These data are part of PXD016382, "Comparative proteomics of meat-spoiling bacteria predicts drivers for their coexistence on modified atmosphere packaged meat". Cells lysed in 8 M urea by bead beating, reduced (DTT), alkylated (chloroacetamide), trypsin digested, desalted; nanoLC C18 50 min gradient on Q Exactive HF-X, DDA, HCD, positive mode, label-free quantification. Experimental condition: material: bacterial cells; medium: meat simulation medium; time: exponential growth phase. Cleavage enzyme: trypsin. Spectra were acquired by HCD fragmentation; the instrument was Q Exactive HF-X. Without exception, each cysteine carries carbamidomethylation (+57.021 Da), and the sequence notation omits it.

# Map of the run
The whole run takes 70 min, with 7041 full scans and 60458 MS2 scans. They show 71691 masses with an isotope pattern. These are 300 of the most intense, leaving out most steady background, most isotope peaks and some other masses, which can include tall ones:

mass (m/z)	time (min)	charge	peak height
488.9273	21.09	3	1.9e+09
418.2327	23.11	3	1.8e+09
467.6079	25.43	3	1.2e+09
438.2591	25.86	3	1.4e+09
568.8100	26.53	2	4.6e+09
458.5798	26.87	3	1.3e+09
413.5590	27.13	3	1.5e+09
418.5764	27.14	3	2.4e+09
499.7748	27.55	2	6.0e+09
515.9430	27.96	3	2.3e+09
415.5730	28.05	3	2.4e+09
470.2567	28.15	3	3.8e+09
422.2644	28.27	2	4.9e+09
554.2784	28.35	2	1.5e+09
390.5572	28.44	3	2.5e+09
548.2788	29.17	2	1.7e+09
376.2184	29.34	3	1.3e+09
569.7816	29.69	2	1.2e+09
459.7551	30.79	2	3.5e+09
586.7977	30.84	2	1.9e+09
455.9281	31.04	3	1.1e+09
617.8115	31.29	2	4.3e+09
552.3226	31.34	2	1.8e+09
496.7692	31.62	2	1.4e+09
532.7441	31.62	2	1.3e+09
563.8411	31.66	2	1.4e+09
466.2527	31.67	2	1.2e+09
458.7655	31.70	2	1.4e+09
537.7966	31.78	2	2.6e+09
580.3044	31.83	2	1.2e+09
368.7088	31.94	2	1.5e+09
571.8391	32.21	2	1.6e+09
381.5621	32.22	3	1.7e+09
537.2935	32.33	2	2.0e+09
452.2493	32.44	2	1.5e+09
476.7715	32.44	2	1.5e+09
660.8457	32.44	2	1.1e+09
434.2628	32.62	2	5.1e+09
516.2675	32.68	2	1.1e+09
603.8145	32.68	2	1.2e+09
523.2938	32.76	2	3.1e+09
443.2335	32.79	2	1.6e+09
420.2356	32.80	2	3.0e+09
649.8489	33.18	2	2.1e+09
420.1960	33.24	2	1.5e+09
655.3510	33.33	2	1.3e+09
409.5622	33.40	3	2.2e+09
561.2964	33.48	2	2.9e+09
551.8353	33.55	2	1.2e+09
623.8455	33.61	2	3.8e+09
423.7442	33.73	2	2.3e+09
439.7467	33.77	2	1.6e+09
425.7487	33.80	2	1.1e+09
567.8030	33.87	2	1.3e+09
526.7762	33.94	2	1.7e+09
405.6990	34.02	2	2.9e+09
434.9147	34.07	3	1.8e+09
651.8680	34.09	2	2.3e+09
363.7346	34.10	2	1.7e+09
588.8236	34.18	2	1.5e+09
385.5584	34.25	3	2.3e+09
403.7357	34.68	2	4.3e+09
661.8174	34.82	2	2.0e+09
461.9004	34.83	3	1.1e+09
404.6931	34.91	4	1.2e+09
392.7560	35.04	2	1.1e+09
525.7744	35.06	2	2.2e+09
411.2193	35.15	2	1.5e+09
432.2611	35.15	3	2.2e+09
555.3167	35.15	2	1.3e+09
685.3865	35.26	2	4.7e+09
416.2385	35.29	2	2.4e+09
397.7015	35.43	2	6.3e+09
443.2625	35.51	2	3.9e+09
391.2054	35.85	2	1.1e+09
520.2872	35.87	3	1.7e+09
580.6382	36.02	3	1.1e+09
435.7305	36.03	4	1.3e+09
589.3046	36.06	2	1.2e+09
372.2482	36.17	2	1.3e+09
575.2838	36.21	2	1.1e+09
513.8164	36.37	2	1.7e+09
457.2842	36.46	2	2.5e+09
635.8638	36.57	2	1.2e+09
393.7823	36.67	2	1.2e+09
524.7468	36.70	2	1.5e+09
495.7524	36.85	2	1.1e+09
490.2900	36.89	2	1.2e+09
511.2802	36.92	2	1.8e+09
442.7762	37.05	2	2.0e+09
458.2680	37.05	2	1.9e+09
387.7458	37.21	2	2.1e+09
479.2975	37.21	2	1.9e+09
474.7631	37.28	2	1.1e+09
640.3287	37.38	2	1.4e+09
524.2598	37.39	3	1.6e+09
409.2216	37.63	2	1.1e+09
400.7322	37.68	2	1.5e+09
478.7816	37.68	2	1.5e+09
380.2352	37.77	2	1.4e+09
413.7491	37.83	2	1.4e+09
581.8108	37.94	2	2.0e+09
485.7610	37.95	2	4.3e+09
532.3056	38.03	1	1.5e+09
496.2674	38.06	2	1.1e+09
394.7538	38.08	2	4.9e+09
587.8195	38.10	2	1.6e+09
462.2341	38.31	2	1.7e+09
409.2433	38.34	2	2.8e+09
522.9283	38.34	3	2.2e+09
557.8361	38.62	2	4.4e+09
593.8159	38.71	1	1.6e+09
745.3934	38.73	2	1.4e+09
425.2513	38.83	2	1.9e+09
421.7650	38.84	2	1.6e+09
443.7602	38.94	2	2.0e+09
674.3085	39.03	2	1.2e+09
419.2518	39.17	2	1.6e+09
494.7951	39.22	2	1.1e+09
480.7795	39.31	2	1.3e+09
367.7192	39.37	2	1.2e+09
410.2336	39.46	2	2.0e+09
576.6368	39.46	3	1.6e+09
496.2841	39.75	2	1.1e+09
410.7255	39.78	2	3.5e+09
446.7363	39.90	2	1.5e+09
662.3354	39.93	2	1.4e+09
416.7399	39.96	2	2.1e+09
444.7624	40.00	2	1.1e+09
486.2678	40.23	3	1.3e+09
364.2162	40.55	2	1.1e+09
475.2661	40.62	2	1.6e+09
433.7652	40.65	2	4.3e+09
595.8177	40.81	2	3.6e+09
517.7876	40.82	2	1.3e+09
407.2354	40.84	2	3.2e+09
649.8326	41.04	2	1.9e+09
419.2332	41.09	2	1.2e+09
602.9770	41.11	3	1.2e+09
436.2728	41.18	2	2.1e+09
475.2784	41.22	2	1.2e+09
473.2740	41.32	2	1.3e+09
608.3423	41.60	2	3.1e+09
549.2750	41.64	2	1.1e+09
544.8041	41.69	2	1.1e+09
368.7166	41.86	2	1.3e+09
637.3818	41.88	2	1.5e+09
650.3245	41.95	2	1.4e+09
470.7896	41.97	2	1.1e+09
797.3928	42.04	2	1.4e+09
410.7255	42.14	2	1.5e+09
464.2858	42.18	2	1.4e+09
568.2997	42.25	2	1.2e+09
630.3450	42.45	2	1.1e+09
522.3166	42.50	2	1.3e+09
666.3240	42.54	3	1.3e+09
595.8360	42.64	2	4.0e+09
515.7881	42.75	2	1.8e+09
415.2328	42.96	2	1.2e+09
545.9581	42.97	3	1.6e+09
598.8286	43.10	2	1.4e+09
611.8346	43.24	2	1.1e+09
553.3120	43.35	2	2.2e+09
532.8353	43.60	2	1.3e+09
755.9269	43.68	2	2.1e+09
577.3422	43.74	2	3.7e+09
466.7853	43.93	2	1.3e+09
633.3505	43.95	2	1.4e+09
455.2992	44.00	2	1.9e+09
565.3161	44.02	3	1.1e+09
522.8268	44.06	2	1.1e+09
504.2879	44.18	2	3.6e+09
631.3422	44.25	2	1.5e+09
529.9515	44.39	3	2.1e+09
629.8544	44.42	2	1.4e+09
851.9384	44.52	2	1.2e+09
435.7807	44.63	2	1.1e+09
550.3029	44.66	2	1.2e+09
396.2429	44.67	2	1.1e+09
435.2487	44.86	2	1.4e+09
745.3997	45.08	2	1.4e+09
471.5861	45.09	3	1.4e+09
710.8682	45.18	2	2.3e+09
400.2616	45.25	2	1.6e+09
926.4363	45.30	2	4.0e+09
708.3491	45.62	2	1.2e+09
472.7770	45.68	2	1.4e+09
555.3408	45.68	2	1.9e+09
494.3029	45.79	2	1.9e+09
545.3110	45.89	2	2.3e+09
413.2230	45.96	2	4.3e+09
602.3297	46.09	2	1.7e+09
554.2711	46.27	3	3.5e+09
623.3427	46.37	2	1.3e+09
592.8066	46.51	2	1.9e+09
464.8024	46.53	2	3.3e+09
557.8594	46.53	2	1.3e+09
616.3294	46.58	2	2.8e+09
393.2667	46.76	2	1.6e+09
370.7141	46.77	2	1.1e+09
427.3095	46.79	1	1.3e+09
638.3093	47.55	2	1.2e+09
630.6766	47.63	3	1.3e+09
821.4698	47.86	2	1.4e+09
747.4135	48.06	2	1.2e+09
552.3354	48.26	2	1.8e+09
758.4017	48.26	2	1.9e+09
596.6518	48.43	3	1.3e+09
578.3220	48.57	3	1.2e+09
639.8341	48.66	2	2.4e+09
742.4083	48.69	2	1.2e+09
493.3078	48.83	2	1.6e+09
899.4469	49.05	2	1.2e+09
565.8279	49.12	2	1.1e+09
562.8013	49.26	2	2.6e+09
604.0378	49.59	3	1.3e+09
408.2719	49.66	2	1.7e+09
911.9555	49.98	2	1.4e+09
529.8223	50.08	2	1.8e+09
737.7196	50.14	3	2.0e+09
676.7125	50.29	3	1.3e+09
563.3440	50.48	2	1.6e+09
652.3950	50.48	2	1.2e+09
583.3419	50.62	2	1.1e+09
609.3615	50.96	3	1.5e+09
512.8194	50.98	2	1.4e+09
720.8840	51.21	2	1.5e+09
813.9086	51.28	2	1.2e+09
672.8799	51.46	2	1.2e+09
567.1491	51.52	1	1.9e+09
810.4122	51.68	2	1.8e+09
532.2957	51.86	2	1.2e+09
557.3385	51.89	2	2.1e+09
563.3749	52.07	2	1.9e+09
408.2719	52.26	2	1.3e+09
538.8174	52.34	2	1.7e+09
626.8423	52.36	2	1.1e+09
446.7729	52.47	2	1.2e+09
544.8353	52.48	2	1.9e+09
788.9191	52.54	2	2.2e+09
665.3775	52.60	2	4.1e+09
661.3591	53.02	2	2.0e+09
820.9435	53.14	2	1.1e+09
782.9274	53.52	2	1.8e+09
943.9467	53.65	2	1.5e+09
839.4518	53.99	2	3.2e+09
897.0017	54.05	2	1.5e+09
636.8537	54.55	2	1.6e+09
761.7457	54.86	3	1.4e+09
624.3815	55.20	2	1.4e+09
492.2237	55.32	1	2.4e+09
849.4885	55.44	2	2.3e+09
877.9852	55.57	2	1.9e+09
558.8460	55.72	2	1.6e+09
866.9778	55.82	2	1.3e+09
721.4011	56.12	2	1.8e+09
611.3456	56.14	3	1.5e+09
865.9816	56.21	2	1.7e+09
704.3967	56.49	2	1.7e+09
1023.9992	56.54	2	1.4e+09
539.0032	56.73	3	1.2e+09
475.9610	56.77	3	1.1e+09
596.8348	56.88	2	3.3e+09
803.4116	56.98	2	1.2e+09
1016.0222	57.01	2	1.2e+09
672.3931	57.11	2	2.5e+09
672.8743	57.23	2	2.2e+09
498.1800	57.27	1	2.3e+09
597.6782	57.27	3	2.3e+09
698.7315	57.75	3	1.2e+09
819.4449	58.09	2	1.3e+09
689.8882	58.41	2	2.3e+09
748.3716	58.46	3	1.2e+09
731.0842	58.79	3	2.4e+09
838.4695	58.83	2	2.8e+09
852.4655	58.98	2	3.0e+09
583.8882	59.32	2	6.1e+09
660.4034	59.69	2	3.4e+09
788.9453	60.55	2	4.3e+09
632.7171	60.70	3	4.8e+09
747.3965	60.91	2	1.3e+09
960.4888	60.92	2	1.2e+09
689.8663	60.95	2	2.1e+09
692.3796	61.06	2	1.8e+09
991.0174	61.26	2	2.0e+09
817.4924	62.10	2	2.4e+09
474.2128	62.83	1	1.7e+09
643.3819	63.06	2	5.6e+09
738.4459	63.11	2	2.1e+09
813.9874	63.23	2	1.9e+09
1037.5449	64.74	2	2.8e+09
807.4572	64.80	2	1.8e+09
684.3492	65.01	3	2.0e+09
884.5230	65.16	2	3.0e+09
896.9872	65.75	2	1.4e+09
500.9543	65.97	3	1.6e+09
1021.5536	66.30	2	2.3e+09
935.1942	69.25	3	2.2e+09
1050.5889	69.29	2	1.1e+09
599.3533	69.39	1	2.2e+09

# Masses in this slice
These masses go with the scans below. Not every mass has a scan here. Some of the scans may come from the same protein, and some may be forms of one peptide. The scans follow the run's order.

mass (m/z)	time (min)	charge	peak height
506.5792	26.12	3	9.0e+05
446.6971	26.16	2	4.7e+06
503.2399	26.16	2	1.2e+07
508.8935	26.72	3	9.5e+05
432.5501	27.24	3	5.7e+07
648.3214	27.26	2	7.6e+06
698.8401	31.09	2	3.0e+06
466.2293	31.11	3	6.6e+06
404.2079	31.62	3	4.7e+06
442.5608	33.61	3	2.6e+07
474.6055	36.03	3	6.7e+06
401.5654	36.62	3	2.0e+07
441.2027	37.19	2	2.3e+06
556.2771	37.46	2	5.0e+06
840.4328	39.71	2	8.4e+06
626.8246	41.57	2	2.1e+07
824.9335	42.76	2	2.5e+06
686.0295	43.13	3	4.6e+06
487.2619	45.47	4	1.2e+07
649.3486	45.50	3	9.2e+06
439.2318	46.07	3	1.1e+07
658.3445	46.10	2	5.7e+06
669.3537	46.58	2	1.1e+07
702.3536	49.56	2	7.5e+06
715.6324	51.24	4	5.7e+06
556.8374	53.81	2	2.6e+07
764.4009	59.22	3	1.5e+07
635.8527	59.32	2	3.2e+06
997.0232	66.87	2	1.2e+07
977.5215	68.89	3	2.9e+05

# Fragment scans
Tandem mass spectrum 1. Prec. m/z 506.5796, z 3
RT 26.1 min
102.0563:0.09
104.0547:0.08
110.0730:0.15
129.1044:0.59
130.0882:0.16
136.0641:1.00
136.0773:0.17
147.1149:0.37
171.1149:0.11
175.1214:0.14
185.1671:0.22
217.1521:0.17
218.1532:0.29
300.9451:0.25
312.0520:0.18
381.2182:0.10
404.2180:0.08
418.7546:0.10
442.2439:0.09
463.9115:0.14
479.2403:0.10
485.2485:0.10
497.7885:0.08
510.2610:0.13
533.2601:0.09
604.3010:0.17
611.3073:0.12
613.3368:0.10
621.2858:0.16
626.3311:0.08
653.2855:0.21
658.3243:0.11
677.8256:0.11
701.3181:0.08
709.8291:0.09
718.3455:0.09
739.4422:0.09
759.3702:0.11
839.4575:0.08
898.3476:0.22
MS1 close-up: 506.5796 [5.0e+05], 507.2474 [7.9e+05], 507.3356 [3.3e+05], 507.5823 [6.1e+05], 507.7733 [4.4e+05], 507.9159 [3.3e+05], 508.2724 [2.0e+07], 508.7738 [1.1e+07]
Labelled peaks:
147.1149 y1 +K
218.1532 y2 +A
381.2182 y3 +Y
510.2610 y4 +E
611.3073 y5 +T
653.2855 y10^2+
709.8291 y11^2+ +I
613.3368 b5
129.1044 y1-H2O
130.0882 y1-NH3
621.2858 y10-CH4SO^2+
677.8256 y11-CH4SO^2+
701.3181 y11-NH3^2+
185.1671 a2
102.0563 immonium E
104.0547 immonium M
136.0773 immonium Y
Top hit: VIRDEM[Oxidation]M[Oxidation]TEYAK
Certainty: almost certain
Source protein: Ribonuclease HII (rnhB, A0A1D2LY78)

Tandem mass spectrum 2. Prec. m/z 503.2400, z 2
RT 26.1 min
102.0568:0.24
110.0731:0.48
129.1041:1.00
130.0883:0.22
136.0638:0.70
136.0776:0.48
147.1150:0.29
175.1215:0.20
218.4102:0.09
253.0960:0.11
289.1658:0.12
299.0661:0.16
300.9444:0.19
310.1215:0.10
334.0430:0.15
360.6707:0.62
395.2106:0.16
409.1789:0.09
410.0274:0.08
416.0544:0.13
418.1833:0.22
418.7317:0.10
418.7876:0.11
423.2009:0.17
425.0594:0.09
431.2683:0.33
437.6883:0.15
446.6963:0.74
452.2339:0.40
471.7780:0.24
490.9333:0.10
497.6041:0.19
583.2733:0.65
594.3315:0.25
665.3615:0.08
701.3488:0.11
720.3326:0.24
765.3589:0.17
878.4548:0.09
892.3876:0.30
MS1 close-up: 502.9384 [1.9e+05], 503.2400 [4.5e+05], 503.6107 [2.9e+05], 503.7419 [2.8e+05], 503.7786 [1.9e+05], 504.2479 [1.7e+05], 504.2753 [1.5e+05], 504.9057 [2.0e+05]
Labelled peaks:
175.1215 y1 +R
289.1658 y2 +N
452.2339 y3 +Y
583.2733 y4 +M
720.3326 y5 +H
360.6707 y5^2+
418.1833 y6^2+ +D
892.3876 y7 +G
446.6963 y7^2+
423.2009 b4
409.1789 y6-H2O^2+
437.6883 y7-H2O^2+
395.2106 a4
253.0960 int(DH)
310.1215 int(GDH)
110.0731 immonium H
136.0776 immonium Y
Top hit: IGDHMYNR
Certainty: almost certain
Source protein: Acetyltransferase (BTBSAS_190029, A0A1D2K5U5)

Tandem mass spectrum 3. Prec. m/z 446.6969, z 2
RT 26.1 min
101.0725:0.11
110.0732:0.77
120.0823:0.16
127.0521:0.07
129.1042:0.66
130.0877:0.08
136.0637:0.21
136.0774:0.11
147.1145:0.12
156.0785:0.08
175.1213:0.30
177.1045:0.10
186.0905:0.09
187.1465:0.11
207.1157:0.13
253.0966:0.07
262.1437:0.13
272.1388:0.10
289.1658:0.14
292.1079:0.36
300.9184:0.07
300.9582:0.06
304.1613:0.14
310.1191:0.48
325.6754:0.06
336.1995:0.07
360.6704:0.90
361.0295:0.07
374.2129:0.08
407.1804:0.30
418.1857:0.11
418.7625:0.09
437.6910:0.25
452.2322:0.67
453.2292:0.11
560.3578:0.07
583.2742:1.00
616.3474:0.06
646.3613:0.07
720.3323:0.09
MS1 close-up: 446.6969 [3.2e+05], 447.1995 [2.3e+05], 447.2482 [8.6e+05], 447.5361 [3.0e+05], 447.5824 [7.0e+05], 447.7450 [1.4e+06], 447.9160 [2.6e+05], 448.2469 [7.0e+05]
Compared with scan 2, this peptide measures about 113.09 Da lighter. The two peak together, so the shorter may have broken off the longer in the ion source. Recurring here: scan 2's y1, y2, y3, y4, y5, y5^2+ and y6^2+. Moved by the same mass: that scan's b4 to 310.1191 (b3 here).
Labelled peaks:
175.1213 y1 +R
289.1658 y2 +N
452.2322 y3 +Y
583.2742 y4 +M
720.3323 y5 +H
360.6704 y5^2+
418.1857 y6^2+ +D
310.1191 b3 +GDH
272.1388 y2-NH3
292.1079 b3-H2O
437.6910 prec-H2O^2+
253.0966 int(DH)
110.0732 immonium H
136.0774 immonium Y
Top hit: GDHMYNR
Certainty: almost certain
Source protein: Acetyltransferase (BTBSAS_190029, A0A1D2K5U5)

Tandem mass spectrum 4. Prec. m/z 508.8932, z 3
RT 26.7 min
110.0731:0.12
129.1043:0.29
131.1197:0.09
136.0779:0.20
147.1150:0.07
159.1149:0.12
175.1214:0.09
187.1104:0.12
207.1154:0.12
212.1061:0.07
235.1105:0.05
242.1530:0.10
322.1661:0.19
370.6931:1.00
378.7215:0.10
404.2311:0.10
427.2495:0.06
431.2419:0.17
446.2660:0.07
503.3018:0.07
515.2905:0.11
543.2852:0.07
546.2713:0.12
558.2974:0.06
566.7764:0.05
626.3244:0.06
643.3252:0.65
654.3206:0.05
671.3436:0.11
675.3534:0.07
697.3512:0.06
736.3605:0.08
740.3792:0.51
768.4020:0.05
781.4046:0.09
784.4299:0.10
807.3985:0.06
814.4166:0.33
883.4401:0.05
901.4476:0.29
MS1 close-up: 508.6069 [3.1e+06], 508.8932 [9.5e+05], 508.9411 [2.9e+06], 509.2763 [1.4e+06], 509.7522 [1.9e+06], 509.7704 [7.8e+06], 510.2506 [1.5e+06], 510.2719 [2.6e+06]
Labelled peaks:
175.1214 y1 +R
503.3018 y4 +EAK
675.3534 y6 +GD
566.7764 y10^2+
Top hit: NMM[Oxidation]NEDVGDEAKR
Certainty: more likely than not
Other contenders: NM[Oxidation]MNEDVGDEAKR (less likely)
These differ only in where the modification sits.
Source protein: Alpha/beta hydrolase (CNY62_08615, A0A1D2LXF3)

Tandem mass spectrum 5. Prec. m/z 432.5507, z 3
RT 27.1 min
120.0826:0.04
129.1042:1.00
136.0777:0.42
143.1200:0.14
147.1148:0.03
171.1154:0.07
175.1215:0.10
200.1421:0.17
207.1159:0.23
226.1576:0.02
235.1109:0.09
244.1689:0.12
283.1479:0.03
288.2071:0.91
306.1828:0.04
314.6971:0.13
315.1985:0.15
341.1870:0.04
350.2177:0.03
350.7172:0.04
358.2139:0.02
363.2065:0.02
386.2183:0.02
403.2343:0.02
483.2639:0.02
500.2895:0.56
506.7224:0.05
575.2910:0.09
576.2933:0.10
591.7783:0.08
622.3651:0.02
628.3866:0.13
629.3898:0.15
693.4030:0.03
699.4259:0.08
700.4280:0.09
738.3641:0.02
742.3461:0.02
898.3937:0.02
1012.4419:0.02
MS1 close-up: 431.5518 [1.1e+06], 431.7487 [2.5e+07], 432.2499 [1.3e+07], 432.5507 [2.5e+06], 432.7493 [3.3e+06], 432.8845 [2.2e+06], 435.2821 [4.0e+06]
Labelled peaks:
147.1148 y1 +K
244.1689 y2 +P
358.2139 y3 +N
738.3641 y6 +DQH
898.3937 y7 +C
1012.4419 y8 +N
506.7224 y8^2+
591.7783 y10^2+ +GL
171.1154 b2 +IG
129.1042 y1-H2O
226.1576 y2-H2O
341.1870 y3-NH3
143.1200 a2
Top hit: IGLNCDQHNPK
Certainty: highly likely
Source protein: Acetyltransferase (BTBSAS_190029, A0A1D2K5U5)

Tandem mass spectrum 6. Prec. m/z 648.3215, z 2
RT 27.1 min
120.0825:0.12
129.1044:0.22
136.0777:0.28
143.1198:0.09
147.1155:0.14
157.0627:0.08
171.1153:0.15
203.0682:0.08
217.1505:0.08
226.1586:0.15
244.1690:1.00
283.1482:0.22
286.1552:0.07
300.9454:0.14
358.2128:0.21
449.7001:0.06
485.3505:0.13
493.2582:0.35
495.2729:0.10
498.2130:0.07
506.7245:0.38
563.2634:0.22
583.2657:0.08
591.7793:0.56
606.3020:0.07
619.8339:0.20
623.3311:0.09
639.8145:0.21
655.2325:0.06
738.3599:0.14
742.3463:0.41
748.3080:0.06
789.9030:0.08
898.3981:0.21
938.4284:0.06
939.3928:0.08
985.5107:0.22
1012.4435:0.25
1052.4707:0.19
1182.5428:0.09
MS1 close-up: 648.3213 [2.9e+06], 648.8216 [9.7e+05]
Same neutral mass as scan 5, in a different charge state and at about the same time. Shared peaks include scan 5's y1, y2, y3, y6, y7, y8, y8^2+ and y10^2+.
Labelled peaks:
147.1155 y1 +K
244.1690 y2 +P
358.2128 y3 +N
495.2729 y4 +H
623.3311 y5 +Q
738.3599 y6 +D
898.3981 y7 +C
449.7001 y7^2+
1012.4435 y8 +N
506.7245 y8^2+
563.2634 y9^2+ +L
1182.5428 y10 +G
591.7793 y10^2+
171.1153 b2 +IG
938.4284 b8
1052.4707 b9 +N
129.1044 y1-H2O
226.1586 y2-H2O
606.3020 y5-NH3
498.2130 y8-NH3^2+
583.2657 y10-NH3^2+
143.1198 a2
639.8145 prec-NH3^2+
Top hit: IGLNCDQHNPK
Certainty: almost certain
Source protein: Acetyltransferase (BTBSAS_190029, A0A1D2K5U5)

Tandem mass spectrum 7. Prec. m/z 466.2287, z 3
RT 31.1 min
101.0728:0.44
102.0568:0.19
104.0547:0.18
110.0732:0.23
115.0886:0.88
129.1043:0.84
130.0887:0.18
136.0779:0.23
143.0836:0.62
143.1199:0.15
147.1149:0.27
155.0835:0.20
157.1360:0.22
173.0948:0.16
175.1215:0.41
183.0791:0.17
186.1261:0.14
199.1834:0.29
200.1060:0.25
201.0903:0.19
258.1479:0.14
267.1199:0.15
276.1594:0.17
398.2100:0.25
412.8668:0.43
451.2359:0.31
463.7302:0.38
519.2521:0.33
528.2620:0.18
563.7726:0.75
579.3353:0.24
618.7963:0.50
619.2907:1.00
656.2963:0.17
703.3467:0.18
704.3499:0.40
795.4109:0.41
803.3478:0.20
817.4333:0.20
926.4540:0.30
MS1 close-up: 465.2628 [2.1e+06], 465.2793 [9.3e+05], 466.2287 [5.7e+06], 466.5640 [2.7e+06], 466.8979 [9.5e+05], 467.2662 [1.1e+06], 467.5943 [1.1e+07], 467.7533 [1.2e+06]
Labelled peaks:
175.1215 y1 +R
451.2359 y3 +FE
579.3353 y4 +K
795.4109 y6 +SE
398.2100 y6^2+
926.4540 y7 +M
463.7302 y7^2+
563.7726 y9^2+ +AE
143.0836 b2 +AA
519.2521 y8-H2O^2+
618.7963 y10-H2O^2+
619.2907 y10-NH3^2+
115.0886 a2
173.0948 int(AE-CO)
183.0791 int(AE-H2O)
200.1060 int(AQ)
201.0903 int(AE)
258.1479 int(EK)
101.0728 immonium Q
102.0568 immonium E
104.0547 immonium M
Top hit: AAQAEMSEKFER
Certainty: almost certain
Source protein: Ribosome biogenesis GTPase A (ylqF, A0A1D2LWK7)

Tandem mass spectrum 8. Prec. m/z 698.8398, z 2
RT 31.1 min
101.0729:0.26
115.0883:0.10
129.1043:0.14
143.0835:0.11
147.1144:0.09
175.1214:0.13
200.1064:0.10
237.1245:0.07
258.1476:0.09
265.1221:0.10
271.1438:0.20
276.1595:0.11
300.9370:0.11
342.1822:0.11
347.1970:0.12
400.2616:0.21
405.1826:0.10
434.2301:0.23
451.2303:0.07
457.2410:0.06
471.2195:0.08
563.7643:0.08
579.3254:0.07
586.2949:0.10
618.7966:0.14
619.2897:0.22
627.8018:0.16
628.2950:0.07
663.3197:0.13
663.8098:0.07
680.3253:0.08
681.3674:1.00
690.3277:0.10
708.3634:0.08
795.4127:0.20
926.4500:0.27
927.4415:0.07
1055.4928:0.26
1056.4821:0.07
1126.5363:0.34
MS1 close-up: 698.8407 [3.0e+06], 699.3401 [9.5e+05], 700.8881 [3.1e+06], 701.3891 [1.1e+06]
The same neutral mass as scan 7, in a different charge state and at about the same time. Shared peaks include scan 7's b2, y1, y3, y4, y6, y7 and y9^2+.
Labelled peaks:
175.1214 y1 +R
451.2303 y3 +FE
579.3254 y4 +K
795.4127 y6 +SE
926.4500 y7 +M
1055.4928 y8 +E
1126.5363 y9 +A
563.7643 y9^2+
627.8018 y10^2+ +Q
663.3197 y11^2+ +A
143.0835 b2 +AA
271.1438 b3 +Q
342.1822 b4 +A
471.2195 b5 +E
618.7966 y10-H2O^2+
619.2897 y10-NH3^2+
115.0883 a2
690.3277 prec-NH3^2+
200.1064 int(AQ)
258.1476 int(EK)
101.0729 immonium Q
Top hit: AAQAEMSEKFER
Certainty: almost certain
Source protein: Ribosome biogenesis GTPase A (ylqF, A0A1D2LWK7)

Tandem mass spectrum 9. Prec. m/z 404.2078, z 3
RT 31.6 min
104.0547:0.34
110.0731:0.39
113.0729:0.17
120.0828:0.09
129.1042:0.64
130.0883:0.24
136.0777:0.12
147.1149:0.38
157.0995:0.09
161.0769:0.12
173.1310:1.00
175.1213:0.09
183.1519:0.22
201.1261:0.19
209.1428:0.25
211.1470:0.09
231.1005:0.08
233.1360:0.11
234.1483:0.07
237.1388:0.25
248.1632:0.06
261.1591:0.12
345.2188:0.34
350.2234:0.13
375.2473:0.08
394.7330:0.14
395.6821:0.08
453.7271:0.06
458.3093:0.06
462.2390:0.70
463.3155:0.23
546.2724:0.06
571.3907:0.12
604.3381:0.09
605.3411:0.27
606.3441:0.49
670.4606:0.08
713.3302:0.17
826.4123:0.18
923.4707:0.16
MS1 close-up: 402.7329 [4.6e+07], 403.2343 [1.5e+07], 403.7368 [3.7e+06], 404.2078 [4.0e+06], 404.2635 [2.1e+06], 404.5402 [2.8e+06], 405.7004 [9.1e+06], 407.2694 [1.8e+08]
Labelled peaks:
147.1149 y1 +K
713.3302 y6
826.4123 y7 +L
923.4707 y8 +P
462.2390 y8^2+
157.0995 b2 +VG
130.0883 y1-NH3
453.7271 y8-NH3^2+
129.1042 a2
104.0547 immonium M
110.0731 immonium H
Top hit: VGMPLENHGEK
Certainty: almost certain
Source protein: N-acetylmuramoyl-L-alanine amidase (CNY62_01995, A0A291KEC5)
Probable second peptide in the scan: HVLIPTK (2+), giving b2 237.1388, y2 248.1632, y3 345.2188, b3 350.2234, y5 571.3907, y6 670.4606

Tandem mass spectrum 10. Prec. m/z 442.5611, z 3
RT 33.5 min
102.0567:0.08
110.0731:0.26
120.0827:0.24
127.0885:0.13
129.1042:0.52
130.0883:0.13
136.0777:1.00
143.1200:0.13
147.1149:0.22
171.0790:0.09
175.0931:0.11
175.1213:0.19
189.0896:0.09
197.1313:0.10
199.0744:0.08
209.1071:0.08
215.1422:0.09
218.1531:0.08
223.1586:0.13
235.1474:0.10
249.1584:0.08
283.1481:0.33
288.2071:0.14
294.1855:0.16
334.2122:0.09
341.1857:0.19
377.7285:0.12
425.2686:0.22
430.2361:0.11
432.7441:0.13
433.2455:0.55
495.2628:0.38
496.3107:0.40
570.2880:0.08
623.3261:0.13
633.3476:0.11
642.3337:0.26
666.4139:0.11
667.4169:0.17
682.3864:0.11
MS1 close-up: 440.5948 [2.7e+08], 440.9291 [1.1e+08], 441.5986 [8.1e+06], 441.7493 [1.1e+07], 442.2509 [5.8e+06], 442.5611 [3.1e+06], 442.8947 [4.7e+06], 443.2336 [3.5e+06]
Labelled peaks:
147.1149 y1 +K
294.1855 y2 +F
130.0883 y1-NH3
570.2880 b5-H2O
102.0567 a1
215.1422 a2
110.0731 immonium H
120.0827 immonium F
Top hit: EIAHHITDDFK
Certainty: about even
Source protein: Cof-type HAD-IIB family hydrolase (BTBSAS_40132, A0A1D2KMY5), if the peptide is right

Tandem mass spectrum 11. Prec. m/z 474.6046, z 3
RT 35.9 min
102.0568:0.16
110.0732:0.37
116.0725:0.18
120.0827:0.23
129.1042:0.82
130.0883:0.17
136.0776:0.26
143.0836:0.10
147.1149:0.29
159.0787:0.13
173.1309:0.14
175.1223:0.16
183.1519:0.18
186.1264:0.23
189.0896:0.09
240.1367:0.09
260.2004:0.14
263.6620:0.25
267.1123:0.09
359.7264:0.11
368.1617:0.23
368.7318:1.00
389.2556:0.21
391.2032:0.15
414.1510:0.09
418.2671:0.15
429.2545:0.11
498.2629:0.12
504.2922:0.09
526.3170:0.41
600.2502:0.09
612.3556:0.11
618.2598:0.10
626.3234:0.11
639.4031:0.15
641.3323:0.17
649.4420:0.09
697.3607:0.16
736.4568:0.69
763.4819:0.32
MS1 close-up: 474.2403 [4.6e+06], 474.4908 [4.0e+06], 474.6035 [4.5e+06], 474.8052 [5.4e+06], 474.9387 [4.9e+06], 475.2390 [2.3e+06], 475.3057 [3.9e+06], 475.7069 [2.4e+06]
Labelled peaks:
175.1223 y1 +R
498.2629 y3 +WH
626.3234 y4 +Q
697.3607 y5 +A
186.1264 b2 +KG
612.3556 b6
110.0732 immonium H
Top hit: KGVQQALAQWHR
Certainty: highly likely
Source protein: Ribonuclease HII (rnhB, A0A1D2LY78)

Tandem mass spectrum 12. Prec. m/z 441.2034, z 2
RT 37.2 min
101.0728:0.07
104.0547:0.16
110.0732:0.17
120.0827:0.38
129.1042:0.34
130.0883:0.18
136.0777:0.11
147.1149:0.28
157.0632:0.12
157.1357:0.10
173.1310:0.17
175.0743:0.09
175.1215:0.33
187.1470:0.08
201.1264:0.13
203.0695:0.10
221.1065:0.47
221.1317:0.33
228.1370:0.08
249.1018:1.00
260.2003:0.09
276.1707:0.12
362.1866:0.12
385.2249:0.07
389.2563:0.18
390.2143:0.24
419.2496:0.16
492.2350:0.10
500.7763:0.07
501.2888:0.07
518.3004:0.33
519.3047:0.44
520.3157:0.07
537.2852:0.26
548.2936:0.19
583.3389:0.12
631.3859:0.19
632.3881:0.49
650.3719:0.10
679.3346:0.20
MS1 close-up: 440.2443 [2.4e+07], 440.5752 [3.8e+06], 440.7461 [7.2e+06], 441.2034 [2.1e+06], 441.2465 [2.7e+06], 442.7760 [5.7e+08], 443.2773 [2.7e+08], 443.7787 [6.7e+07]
Labelled peaks:
175.1215 y1 +R
419.2496 y3 +IM
548.2936 y4 +E
679.3346 y5 +M
203.0695 b2 +SD
175.0743 a2
104.0547 immonium M
Top hit: SDMEIMR
Certainty: highly likely
Source protein: Glutamate dehydrogenase (gdhA, A0A1D2LUZ6)

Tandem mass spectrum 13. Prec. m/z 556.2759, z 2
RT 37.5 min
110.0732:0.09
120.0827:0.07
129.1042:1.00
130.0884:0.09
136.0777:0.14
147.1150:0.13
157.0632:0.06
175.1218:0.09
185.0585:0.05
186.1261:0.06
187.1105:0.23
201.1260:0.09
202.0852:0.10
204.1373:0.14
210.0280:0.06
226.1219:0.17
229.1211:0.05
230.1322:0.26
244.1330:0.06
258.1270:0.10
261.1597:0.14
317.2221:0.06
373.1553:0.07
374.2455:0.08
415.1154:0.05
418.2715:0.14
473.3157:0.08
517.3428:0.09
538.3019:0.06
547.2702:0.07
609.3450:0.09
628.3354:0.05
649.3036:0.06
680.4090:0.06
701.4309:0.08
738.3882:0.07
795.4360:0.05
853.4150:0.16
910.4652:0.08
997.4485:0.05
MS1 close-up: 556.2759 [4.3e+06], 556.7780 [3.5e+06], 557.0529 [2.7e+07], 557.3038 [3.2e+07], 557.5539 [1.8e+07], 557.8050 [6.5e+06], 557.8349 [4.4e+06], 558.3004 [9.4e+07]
Labelled peaks:
147.1150 y1 +K
204.1373 y2 +G
317.2221 y3 +L
418.2715 y4 +T
517.3428 y5 +V
680.4090 y6 +Y
795.4360 y7 +D
910.4652 y8 +D
202.0852 b2 +SN
129.1042 y1-H2O
130.0884 y1-NH3
186.1261 y2-H2O
187.1105 y2-NH3
185.0585 b2-NH3
415.1154 b4-NH3
547.2702 prec-H2O^2+
136.0777 immonium Y
Top hit: SNDDYVTLGK
Certainty: almost certain
Source protein: N-acetylmuramoyl-L-alanine amidase (CNY62_01995, A0A291KEC5)

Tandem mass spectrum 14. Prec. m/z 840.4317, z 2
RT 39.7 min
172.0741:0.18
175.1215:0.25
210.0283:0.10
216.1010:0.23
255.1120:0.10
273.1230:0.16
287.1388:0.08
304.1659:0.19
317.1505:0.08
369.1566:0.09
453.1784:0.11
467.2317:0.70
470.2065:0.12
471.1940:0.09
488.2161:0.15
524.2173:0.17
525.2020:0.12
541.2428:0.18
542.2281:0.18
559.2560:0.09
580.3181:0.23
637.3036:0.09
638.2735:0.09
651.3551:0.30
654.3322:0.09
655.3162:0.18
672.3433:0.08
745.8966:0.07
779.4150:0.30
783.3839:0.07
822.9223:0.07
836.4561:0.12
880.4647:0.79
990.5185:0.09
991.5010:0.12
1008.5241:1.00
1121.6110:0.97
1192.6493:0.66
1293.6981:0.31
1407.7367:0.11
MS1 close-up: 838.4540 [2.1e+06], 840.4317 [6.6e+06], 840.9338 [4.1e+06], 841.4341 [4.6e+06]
Labelled peaks:
175.1215 y1 +R
304.1659 y2 +E
467.2317 y3 +Y
580.3181 y4 +I
651.3551 y5 +A
779.4150 y6 +Q
880.4647 y7 +T
1008.5241 y8 +Q
1121.6110 y9 +L
1192.6493 y10 +A
1293.6981 y11 +T
1407.7367 y12 +N
172.0741 b2 +GN
273.1230 b3 +T
488.2161 b5 +NT
559.2560 b6 +A
672.3433 b7 +L
287.1388 y2-NH3
990.5185 y8-H2O
991.5010 y8-NH3
745.8966 y13-H2O^2+
255.1120 b3-H2O
369.1566 b4-H2O
470.2065 b5-H2O
471.1940 b5-NH3
541.2428 b6-H2O
542.2281 b6-NH3
654.3322 b7-H2O
655.3162 b7-NH3
216.1010 int(NT)
317.1505 int(TNT)
Top hit: GNTNTALQTQAIYER
Certainty: almost certain
Source protein: Glutamate dehydrogenase (gdhA, A0A1D2LUZ6)

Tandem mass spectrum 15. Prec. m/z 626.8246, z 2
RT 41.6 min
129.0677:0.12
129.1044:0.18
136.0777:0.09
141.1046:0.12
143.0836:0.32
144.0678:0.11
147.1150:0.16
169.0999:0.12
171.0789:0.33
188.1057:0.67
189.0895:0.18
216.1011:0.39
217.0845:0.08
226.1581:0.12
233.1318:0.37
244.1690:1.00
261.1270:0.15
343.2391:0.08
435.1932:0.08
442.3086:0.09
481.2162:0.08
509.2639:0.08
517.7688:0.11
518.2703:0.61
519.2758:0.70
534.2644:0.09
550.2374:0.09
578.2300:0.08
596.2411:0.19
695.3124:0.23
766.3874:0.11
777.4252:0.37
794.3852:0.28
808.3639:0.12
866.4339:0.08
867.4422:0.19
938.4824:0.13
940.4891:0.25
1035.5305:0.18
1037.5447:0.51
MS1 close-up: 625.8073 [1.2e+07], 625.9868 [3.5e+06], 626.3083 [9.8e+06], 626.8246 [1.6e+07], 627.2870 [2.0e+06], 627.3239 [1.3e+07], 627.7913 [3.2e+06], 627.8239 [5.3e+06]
Labelled peaks:
147.1150 y1 +K
244.1690 y2 +P
343.2391 y3 +V
442.3086 y4 +V
777.4252 y7 +GYD
940.4891 y8 +Y
1037.5447 y9 +P
519.2758 y9^2+
216.1011 b2 +NT
129.1044 y1-H2O
226.1581 y2-H2O
188.1057 a2
233.1318 int(PY-CO)
261.1270 int(PY)
435.1932 int(GYDV)
481.2162 int(PYGY)
596.2411 int(PYGYD)
695.3124 int(PYGYDV)
136.0777 immonium Y
Top hit: NTPYGYDVVPK
Certainty: almost certain
Source protein: Cof-type HAD-IIB family hydrolase (BTBSAS_40132, A0A1D2KMY5)

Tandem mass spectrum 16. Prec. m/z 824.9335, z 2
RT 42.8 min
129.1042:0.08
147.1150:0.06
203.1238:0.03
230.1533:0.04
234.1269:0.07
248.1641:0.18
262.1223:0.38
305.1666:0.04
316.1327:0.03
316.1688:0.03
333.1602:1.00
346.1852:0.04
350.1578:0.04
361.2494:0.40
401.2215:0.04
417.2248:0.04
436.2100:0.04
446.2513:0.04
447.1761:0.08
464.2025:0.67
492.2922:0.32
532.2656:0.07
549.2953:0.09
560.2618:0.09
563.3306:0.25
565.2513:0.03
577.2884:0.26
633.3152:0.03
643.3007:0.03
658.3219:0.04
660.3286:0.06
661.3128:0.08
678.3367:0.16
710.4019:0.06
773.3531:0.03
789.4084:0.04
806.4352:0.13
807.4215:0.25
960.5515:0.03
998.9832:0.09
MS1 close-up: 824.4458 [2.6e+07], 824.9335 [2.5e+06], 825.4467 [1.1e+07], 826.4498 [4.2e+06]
Labelled peaks:
147.1150 y1 +K
Top hit: SKDDINSSVIDTLNK
Certainty: about even
Source protein: N-acetylmuramoyl-L-alanine amidase (CNY62_01995, A0A291KEC5), if the peptide is right

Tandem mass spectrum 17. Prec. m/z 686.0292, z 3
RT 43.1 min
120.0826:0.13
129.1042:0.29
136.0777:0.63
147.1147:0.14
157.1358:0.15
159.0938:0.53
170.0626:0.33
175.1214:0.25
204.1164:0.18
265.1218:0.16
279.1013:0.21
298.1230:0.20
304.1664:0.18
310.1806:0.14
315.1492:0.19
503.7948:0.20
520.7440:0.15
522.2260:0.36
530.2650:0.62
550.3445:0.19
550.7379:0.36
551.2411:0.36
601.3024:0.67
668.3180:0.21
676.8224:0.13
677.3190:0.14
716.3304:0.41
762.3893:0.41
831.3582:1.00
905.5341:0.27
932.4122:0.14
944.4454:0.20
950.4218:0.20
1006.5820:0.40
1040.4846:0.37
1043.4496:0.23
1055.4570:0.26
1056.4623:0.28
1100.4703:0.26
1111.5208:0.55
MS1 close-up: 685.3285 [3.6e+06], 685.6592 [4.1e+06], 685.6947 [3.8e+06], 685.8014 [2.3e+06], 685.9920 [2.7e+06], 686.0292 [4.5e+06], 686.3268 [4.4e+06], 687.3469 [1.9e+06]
Labelled peaks:
147.1147 y1 +K
550.3445 y5
905.5341 y9
1006.5820 y10 +T
503.7948 y10^2+
950.4218 b8
129.1042 y1-H2O
932.4122 b8-H2O
265.1218 a2
120.0826 immonium F
136.0777 immonium Y
Top hit: EYGKEDDLVTGANIAGFKK with an M+1 precursor
Certainty: highly likely
Source protein: Glutamate dehydrogenase (gdhA, A0A1D2LUZ6)

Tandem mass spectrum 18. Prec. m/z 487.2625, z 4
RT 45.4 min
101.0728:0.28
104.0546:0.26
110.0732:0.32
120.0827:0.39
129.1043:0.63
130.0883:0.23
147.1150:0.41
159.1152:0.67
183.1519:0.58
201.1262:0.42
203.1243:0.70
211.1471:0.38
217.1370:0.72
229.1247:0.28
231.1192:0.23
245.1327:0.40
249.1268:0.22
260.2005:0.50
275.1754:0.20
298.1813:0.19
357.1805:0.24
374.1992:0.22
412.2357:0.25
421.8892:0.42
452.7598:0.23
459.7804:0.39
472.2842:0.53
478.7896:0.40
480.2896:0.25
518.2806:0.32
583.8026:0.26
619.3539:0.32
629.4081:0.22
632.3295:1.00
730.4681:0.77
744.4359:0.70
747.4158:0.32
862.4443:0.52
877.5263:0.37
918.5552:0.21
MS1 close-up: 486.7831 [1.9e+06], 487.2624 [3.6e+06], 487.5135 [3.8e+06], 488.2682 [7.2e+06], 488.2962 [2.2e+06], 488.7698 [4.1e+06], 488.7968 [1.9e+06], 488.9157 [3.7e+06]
Labelled peaks:
147.1150 y1 +K
275.1754 y2 +Q
412.2357 y3 +H
452.7598 y7^2+
518.2806 y8^2+ +M
583.8026 y9^2+ +M
632.3295 y10^2+ +P
421.8892 y10^3+
211.1471 b2 +LP
129.1043 y1-H2O
130.0883 y1-NH3
480.2896 b5-H2O
183.1519 a2
298.1813 int(PIS)
101.0728 immonium Q
104.0546 immonium M
110.0732 immonium H
Top hit: LPISSANPMMHEIIHQK
Certainty: almost certain
Source protein: Ribosome biogenesis GTPase A (ylqF, A0A1D2LWK7)

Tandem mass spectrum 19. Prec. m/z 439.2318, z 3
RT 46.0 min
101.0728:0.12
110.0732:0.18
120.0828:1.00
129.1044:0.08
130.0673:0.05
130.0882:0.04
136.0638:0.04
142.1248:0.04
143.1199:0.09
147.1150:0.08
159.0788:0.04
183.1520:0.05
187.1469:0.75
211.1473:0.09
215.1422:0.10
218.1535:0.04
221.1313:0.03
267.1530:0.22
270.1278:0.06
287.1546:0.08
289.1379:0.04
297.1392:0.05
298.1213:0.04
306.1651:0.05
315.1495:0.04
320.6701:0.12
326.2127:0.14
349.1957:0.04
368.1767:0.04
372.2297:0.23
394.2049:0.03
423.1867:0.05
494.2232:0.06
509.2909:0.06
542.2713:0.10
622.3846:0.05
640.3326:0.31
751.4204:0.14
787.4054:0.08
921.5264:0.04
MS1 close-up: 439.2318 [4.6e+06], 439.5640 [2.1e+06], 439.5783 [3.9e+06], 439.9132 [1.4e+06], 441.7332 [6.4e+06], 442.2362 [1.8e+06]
Labelled peaks:
147.1150 y1 +K
218.1535 y2 +A
349.1957 y3 +M
640.3326 y6 +PGH
320.6701 y6^2+
787.4054 y7 +F
394.2049 y7^2+
215.1422 b2 +TI
129.1044 y1-H2O
130.0882 y1-NH3
187.1469 a2
287.1546 int(QW-CO)
315.1495 int(QW)
423.1867 int(PGHM)
494.2232 int(PGHMA)
101.0728 immonium Q
110.0732 immonium H
120.0828 immonium F
Top hit: TIQWFPGHMAK
Certainty: almost certain
Source protein: Ribosome biogenesis GTPase A (ylqF, A0A1D2LWK7)

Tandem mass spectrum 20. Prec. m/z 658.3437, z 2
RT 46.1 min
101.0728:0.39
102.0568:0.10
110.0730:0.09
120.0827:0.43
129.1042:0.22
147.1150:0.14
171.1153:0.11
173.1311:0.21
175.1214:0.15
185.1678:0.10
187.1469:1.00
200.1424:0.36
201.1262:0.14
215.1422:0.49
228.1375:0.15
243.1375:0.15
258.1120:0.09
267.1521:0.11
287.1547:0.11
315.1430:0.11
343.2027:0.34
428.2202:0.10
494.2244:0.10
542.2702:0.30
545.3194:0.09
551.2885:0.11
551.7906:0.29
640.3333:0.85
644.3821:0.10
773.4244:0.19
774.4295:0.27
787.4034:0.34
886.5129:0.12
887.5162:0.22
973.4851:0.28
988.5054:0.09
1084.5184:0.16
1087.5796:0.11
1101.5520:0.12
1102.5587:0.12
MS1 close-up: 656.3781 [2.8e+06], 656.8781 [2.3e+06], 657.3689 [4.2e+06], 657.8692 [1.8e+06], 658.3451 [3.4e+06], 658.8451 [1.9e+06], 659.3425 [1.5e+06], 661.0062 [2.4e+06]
The same neutral mass as scan 19, in a different charge state and at about the same time. The peaks in common include scan 19's b2, y1, y6 and y7.
Labelled peaks:
147.1150 y1 +K
640.3333 y6
787.4034 y7 +F
973.4851 y8 +W
1101.5520 y9 +Q
215.1422 b2 +TI
343.2027 b3 +Q
129.1042 y1-H2O
200.1424 y2-H2O
201.1262 y2-NH3
1084.5184 y9-NH3
187.1469 a2
494.2244 int(PGHMA)
101.0728 immonium Q
110.0730 immonium H
120.0827 immonium F
1102.5587 y9 iso1
Top hit: TIQWFPGHMAK
Certainty: almost certain
Source protein: Ribosome biogenesis GTPase A (ylqF, A0A1D2LWK7)
Probable second peptide in the scan: LGEQIEVEIQR (2+), giving b2 171.1153, y1 175.1214, b4 428.2202, y5 644.3821, y6 773.4244, y7 886.5129

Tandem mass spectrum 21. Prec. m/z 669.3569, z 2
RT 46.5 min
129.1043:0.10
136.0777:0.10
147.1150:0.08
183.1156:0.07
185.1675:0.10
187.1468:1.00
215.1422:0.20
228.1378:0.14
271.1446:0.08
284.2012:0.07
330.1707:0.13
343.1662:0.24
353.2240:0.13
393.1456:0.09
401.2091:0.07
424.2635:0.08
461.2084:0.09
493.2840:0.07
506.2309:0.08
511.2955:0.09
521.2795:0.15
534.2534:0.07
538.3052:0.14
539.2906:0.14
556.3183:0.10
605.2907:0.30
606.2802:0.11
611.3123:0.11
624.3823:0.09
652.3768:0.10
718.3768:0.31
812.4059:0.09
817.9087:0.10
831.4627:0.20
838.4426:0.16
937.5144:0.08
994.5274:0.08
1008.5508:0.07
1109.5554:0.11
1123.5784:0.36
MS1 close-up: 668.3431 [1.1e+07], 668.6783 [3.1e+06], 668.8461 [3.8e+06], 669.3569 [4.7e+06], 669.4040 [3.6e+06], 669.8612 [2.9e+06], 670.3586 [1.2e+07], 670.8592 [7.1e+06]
Labelled peaks:
147.1150 y1 +K
611.3123 y5
838.4426 y7 +NI
937.5144 y8 +V
1008.5508 y9 +A
1123.5784 y10 +D
215.1422 b2 +TI
330.1707 b3 +D
401.2091 b4 +A
129.1043 y1-H2O
187.1468 a2
228.1378 int(NI)
136.0777 immonium Y
Top hit: TIDAVNIYEATK
Certainty: highly likely
Source protein: Ribonuclease HII (rnhB, A0A1D2LY78)

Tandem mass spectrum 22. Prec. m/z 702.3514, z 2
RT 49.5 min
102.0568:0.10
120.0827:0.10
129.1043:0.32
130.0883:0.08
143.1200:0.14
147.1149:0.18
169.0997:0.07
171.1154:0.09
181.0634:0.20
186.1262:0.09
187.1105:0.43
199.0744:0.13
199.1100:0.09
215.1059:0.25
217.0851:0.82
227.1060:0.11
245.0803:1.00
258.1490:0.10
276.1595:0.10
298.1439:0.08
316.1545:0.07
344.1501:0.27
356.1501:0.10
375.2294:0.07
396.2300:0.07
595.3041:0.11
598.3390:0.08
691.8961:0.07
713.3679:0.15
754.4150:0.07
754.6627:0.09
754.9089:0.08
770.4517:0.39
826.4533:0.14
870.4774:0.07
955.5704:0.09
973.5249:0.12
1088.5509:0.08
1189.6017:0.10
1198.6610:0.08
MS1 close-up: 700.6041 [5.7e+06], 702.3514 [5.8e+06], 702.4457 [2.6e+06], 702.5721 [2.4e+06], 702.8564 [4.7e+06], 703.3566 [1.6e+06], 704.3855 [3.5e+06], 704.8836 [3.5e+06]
Labelled peaks:
147.1149 y1 +K
598.3390 y5
713.3679 y6 +D
826.4533 y7 +L
973.5249 y8 +F
1088.5509 y9 +D
1189.6017 y10 +T
595.3041 y10^2+
215.1059 b2 +DV
316.1545 b3 +T
129.1043 y1-H2O
130.0883 y1-NH3
298.1439 b3-H2O
187.1105 a2
120.0827 immonium F
Top hit: DVTDFLDSHNIK
Certainty: almost certain
Source protein: Alpha/beta hydrolase (CNY62_08615, A0A1D2LXF3)

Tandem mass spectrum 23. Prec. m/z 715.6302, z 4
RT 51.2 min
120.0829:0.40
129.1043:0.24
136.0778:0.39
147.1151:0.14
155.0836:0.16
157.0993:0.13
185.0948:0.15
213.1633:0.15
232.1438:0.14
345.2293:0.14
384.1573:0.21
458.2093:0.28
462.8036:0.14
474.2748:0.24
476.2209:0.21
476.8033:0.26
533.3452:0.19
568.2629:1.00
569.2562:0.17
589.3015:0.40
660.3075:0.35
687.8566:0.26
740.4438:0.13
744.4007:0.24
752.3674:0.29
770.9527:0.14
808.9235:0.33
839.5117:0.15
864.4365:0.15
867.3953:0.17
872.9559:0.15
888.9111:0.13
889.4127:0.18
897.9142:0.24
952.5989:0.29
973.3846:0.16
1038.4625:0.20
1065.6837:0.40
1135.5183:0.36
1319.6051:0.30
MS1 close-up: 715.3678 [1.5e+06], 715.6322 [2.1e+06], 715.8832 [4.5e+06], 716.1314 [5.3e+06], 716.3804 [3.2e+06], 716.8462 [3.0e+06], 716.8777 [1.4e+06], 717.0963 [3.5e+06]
Labelled peaks:
232.1438 y2 +GR
345.2293 y3 +L
474.2748 y4 +E
589.3015 y5 +D
752.3674 y6 +Y
867.3953 y7 +D
1038.4625 y9 +GN
1135.5183 y10 +P
568.2629 y10^2+
1319.6051 y12 +PS
660.3075 y12^2+
897.9142 y17^2+
740.4438 b7
839.5117 b8 +V
952.5989 b9 +L
476.8033 b9^2+
1065.6837 b10 +L
533.3452 b10^2+
770.9527 b15^2+
888.9111 y17-H2O^2+
155.0836 int(PG)
157.0993 int(PS-CO)
185.0948 int(PS)
213.1633 int(IV)
384.1573 int(PGND)
476.2209 int(PGYGT)
136.0778 immonium Y
889.4127 y17-H2O^2+ iso1
Top hit: GKDKPTIVLLPGYGTPSPGNDYDELGR
Certainty: almost certain
Source protein: Alpha/beta hydrolase (CNY62_08615, A0A1D2LXF3)

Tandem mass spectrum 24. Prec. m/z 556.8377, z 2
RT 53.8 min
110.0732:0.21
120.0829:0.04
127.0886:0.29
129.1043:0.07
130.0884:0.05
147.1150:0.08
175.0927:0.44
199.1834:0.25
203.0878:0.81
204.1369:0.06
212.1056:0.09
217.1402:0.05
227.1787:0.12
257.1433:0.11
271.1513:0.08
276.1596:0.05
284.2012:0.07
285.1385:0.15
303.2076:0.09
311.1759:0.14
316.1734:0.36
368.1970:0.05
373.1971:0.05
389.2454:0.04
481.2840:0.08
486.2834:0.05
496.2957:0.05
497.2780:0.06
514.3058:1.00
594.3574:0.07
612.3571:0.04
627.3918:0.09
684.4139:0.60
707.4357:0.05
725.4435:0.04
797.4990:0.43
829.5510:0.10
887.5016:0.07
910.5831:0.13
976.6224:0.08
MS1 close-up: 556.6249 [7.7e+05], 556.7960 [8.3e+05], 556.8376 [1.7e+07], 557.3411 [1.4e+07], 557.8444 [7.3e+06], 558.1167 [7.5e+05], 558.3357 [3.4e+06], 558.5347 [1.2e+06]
Labelled peaks:
147.1150 y1 +K
204.1369 y2 +G
303.2076 y3 +V
514.3058 y5 +PN
627.3918 y6 +I
684.4139 y7 +G
797.4990 y8 +L
910.5831 y9 +I
203.0878 b2 +AM
316.1734 b3 +I
486.2834 b5 +LG
129.1043 y1-H2O
130.0884 y1-NH3
497.2780 y5-NH3
175.0927 a2
199.1834 int(IL-CO)
212.1056 int(PN)
227.1787 int(IL)
284.2012 int(ILG)
311.1759 int(PNV)
368.1970 int(PNVG)
Top hit: AMILGIPNVGK
Certainty: almost certain
Source protein: Ribosome biogenesis GTPase A (ylqF, A0A1D2LWK7)

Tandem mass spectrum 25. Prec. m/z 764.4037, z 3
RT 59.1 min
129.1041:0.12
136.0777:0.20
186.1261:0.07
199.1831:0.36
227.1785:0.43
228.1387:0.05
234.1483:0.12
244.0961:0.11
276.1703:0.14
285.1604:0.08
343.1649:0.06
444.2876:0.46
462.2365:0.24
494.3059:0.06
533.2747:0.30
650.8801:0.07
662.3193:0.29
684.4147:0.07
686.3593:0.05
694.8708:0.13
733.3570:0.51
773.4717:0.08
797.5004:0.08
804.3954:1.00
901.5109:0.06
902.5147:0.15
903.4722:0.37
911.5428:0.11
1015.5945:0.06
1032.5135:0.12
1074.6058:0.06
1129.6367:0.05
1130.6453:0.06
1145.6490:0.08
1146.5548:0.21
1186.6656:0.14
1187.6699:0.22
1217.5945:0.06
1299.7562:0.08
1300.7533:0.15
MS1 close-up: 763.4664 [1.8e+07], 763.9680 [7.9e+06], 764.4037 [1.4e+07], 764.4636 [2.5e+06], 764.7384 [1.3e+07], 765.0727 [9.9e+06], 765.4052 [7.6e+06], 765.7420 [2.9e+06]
Labelled peaks:
276.1703 y2 +TR
462.2365 y4 +GE
533.2747 y5 +A
662.3193 y6 +E
733.3570 y7 +A
804.3954 y8 +A
903.4722 y9 +V
1032.5135 y10 +E
1146.5548 y11 +N
1217.5945 y12 +A
186.1261 b2 +GK
684.4147 b8
797.5004 b9 +L
911.5428 b10 +N
1074.6058 b11 +Y
1145.6490 b12 +A
694.8708 b14^2+ +NE
686.3593 b14-NH3^2+
199.1831 int(LL-CO)
227.1785 int(LL)
228.1387 int(LN)
244.0961 int(NE)
343.1649 int(NEV)
136.0777 immonium Y
Top hit: GKGIGSALLNYANEVAAEAGETR
Certainty: almost certain
Source protein: Acetyltransferase (BTBSAS_190029, A0A1D2K5U5)

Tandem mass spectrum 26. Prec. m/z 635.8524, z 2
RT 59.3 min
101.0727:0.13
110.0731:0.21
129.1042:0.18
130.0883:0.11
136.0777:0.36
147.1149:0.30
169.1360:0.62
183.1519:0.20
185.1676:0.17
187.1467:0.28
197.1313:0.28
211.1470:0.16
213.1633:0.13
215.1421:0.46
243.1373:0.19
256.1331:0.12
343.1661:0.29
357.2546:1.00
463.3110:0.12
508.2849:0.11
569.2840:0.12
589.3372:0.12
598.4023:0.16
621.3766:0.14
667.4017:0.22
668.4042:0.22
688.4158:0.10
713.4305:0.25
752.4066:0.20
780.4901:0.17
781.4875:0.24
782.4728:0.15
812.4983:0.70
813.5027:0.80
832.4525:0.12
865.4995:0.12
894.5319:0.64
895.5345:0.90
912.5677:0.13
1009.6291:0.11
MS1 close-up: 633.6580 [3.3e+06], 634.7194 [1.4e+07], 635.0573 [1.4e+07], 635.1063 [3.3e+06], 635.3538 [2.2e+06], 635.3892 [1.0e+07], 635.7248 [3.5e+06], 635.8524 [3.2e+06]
Labelled peaks:
147.1149 y1 +K
508.2849 y4 +LM[Oxidation]T
621.3766 y5 +L
752.4066 y6 +M
865.4995 y7 +L
243.1373 b2 +EI
129.1042 y1-H2O
130.0883 y1-NH3
688.4158 y6-CH4SO
215.1421 a2
136.0777 immonium Y
Top hit: EIYLMLLM[Oxidation]TK
Certainty: almost certain
Source protein: Cof-type HAD-IIB family hydrolase (BTBSAS_40132, A0A1D2KMY5)
Probable second peptide in the scan: LVIHGFLNPVVDQLPIK (3+), giving b2 213.1633, y3 357.2546, b4 463.3110, y5 598.4023, b6 667.4017, y6 713.4305, b7 780.4901, y7 812.4983, b8 894.5319

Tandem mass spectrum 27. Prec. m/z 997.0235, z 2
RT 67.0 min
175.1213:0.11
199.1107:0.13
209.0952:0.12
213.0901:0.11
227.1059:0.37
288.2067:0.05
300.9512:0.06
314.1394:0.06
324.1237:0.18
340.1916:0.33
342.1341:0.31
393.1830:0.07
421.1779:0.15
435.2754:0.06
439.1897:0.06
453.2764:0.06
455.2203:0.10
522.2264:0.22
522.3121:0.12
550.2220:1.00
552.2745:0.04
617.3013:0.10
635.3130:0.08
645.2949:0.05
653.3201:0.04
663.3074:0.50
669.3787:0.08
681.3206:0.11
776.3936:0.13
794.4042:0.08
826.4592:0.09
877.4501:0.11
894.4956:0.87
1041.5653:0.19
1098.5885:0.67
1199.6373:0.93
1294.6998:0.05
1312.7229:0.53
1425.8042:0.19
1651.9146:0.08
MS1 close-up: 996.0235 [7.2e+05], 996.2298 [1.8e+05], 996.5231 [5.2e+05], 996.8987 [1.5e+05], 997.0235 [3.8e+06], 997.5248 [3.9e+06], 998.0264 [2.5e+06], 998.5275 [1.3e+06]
Labelled peaks:
175.1213 y1 +R
288.2067 y2 +L
435.2754 y3 +F
522.3121 y4 +S
669.3787 y5 +F
894.4956 y7 +PQ
1041.5653 y8 +F
1098.5885 y9 +G
1199.6373 y10 +T
1312.7229 y11 +L
1425.8042 y12 +L
1651.9146 y14 +PE
826.4592 y14^2+
227.1059 b2 +EP
342.1341 b3 +D
439.1897 b4 +P
681.3206 b6 +EL
794.4042 b7 +L
209.0952 b2-H2O
324.1237 b3-H2O
421.1779 b4-H2O
550.2220 b5-H2O
663.3074 b6-H2O
776.3936 b7-H2O
877.4501 b8-H2O
199.1107 a2
314.1394 a3
653.3201 a6
213.0901 int(PD)
340.1916 int(PEL)
453.2764 int(PELL)
455.2203 int(DPEL)
552.2745 int(PDPEL)
Top hit: EPDPELLTGFPQFSFLR
Certainty: almost certain
Source protein: Cof-type HAD-IIB family hydrolase (BTBSAS_40132, A0A1D2KMY5)

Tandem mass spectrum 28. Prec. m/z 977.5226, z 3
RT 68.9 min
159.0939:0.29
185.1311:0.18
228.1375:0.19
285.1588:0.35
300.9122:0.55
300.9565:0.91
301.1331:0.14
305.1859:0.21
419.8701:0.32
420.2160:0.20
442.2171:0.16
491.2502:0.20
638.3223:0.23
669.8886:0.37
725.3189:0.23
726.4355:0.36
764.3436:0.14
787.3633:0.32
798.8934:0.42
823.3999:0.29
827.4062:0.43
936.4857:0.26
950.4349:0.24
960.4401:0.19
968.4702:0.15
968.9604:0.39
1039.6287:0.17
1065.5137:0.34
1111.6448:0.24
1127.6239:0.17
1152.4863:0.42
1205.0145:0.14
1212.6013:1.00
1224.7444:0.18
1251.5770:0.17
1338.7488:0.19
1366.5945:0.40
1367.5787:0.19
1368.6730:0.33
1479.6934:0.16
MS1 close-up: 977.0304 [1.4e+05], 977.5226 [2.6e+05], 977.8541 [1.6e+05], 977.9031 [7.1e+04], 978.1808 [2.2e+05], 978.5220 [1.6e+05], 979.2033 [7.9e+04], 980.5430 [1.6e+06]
Labelled peaks:
787.3633 y7
950.4349 y8 +Y
1152.4863 y10 +SD
1251.5770 y11 +V
1366.5945 y12 +D
1479.6934 y13 +I
185.1311 b2 +LA
1111.6448 b11
1224.7444 b12 +L
1338.7488 b13 +N
669.8886 b13^2+
726.4355 b14^2+ +L
Top hit: LALTGAIKDDILNLIDVSDYGYDYAAK
Certainty: highly likely
Source protein: Ribosome biogenesis GTPase A (ylqF, A0A1D2LWK7)

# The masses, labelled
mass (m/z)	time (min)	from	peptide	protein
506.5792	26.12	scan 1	VIRDEM[Oxidation]M[Oxidation]TEYAK	rnhB
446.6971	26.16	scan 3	GDHMYNR	Acetyltransferase (A0A1D2K5U5)
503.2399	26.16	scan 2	IGDHMYNR	Acetyltransferase (A0A1D2K5U5)
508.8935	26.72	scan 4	NMM[Oxidation]NEDVGDEAKR (site uncertain)	Alpha/beta hydrolase (A0A1D2LXF3)
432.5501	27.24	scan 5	IGLNCDQHNPK	Acetyltransferase (A0A1D2K5U5)
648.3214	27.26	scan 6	IGLNCDQHNPK	Acetyltransferase (A0A1D2K5U5)
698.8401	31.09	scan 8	AAQAEMSEKFER	ylqF
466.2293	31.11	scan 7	AAQAEMSEKFER	ylqF
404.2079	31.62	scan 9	VGMPLENHGEK	N-acetylmuramoyl-L-alanine amidase (A0A291KEC5)
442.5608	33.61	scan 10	EIAHHITDDFK (uncertain)	Cof-type HAD-IIB family hydrolase (A0A1D2KMY5), if the peptide is right
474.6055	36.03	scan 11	KGVQQALAQWHR	rnhB
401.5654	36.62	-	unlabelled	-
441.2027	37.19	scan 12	SDMEIMR	gdhA
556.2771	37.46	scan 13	SNDDYVTLGK	N-acetylmuramoyl-L-alanine amidase (A0A291KEC5)
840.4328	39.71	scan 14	GNTNTALQTQAIYER	gdhA
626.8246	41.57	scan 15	NTPYGYDVVPK	Cof-type HAD-IIB family hydrolase (A0A1D2KMY5)
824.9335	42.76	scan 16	SKDDINSSVIDTLNK (uncertain)	N-acetylmuramoyl-L-alanine amidase (A0A291KEC5), if the peptide is right
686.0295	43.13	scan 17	EYGKEDDLVTGANIAGFKK with an M+1 precursor	gdhA
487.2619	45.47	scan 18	LPISSANPMMHEIIHQK	ylqF
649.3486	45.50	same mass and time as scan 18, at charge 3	LPISSANPMMHEIIHQK	ylqF
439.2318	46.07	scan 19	TIQWFPGHMAK	ylqF
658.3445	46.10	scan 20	TIQWFPGHMAK	ylqF
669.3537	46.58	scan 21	TIDAVNIYEATK	rnhB
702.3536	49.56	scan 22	DVTDFLDSHNIK	Alpha/beta hydrolase (A0A1D2LXF3)
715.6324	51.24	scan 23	GKDKPTIVLLPGYGTPSPGNDYDELGR	Alpha/beta hydrolase (A0A1D2LXF3)
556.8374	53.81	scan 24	AMILGIPNVGK	ylqF
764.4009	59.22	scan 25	GKGIGSALLNYANEVAAEAGETR	Acetyltransferase (A0A1D2K5U5)
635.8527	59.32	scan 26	EIYLMLLM[Oxidation]TK	Cof-type HAD-IIB family hydrolase (A0A1D2KMY5)
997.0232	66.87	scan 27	EPDPELLTGFPQFSFLR	Cof-type HAD-IIB family hydrolase (A0A1D2KMY5)
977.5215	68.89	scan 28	LALTGAIKDDILNLIDVSDYGYDYAAK	ylqF

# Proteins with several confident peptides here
- Scans 1, 11 and 21: 3 peptides of Ribonuclease HII (rnhB, A0A1D2LY78). These scans cover residues 34-45, 140-151 and 204-215 of its 257 residues.
- Scans 2, 3, 5, 6 and 25: 4 peptides of Acetyltransferase (BTBSAS_190029, A0A1D2K5U5). These scans cover residues 125-158 and 176-183 of its 194 residues.
- Scans 4, 22 and 23: 3 peptides of Alpha/beta hydrolase (CNY62_08615, A0A1D2LXF3). These scans cover residues 68-94, 228-240 and 311-322 of its 322 residues.
- Scans 7, 8, 18, 19, 20, 24 and 28: 5 peptides of Ribosome biogenesis GTPase A (ylqF, A0A1D2LWK7). These scans cover residues 2-12, 35-51, 99-110, 123-133 and 189-215 of its 298 residues.
- Scans 9 and 13: 2 peptides of N-acetylmuramoyl-L-alanine amidase (CNY62_01995, A0A291KEC5). These scans cover residues 304-313 and 365-375 of its 429 residues. Scan 16 may belong here too.
- Scans 12, 14 and 17: 3 peptides of Glutamate dehydrogenase (gdhA, A0A1D2LUZ6). These scans cover residues 2-16, 142-148 and 422-440 of its 451 residues.
- Scans 15, 26 and 27: 3 peptides of Cof-type HAD-IIB family hydrolase (BTBSAS_40132, A0A1D2KMY5). These scans cover residues 143-180 of its 257 residues. Scan 10 may belong here too.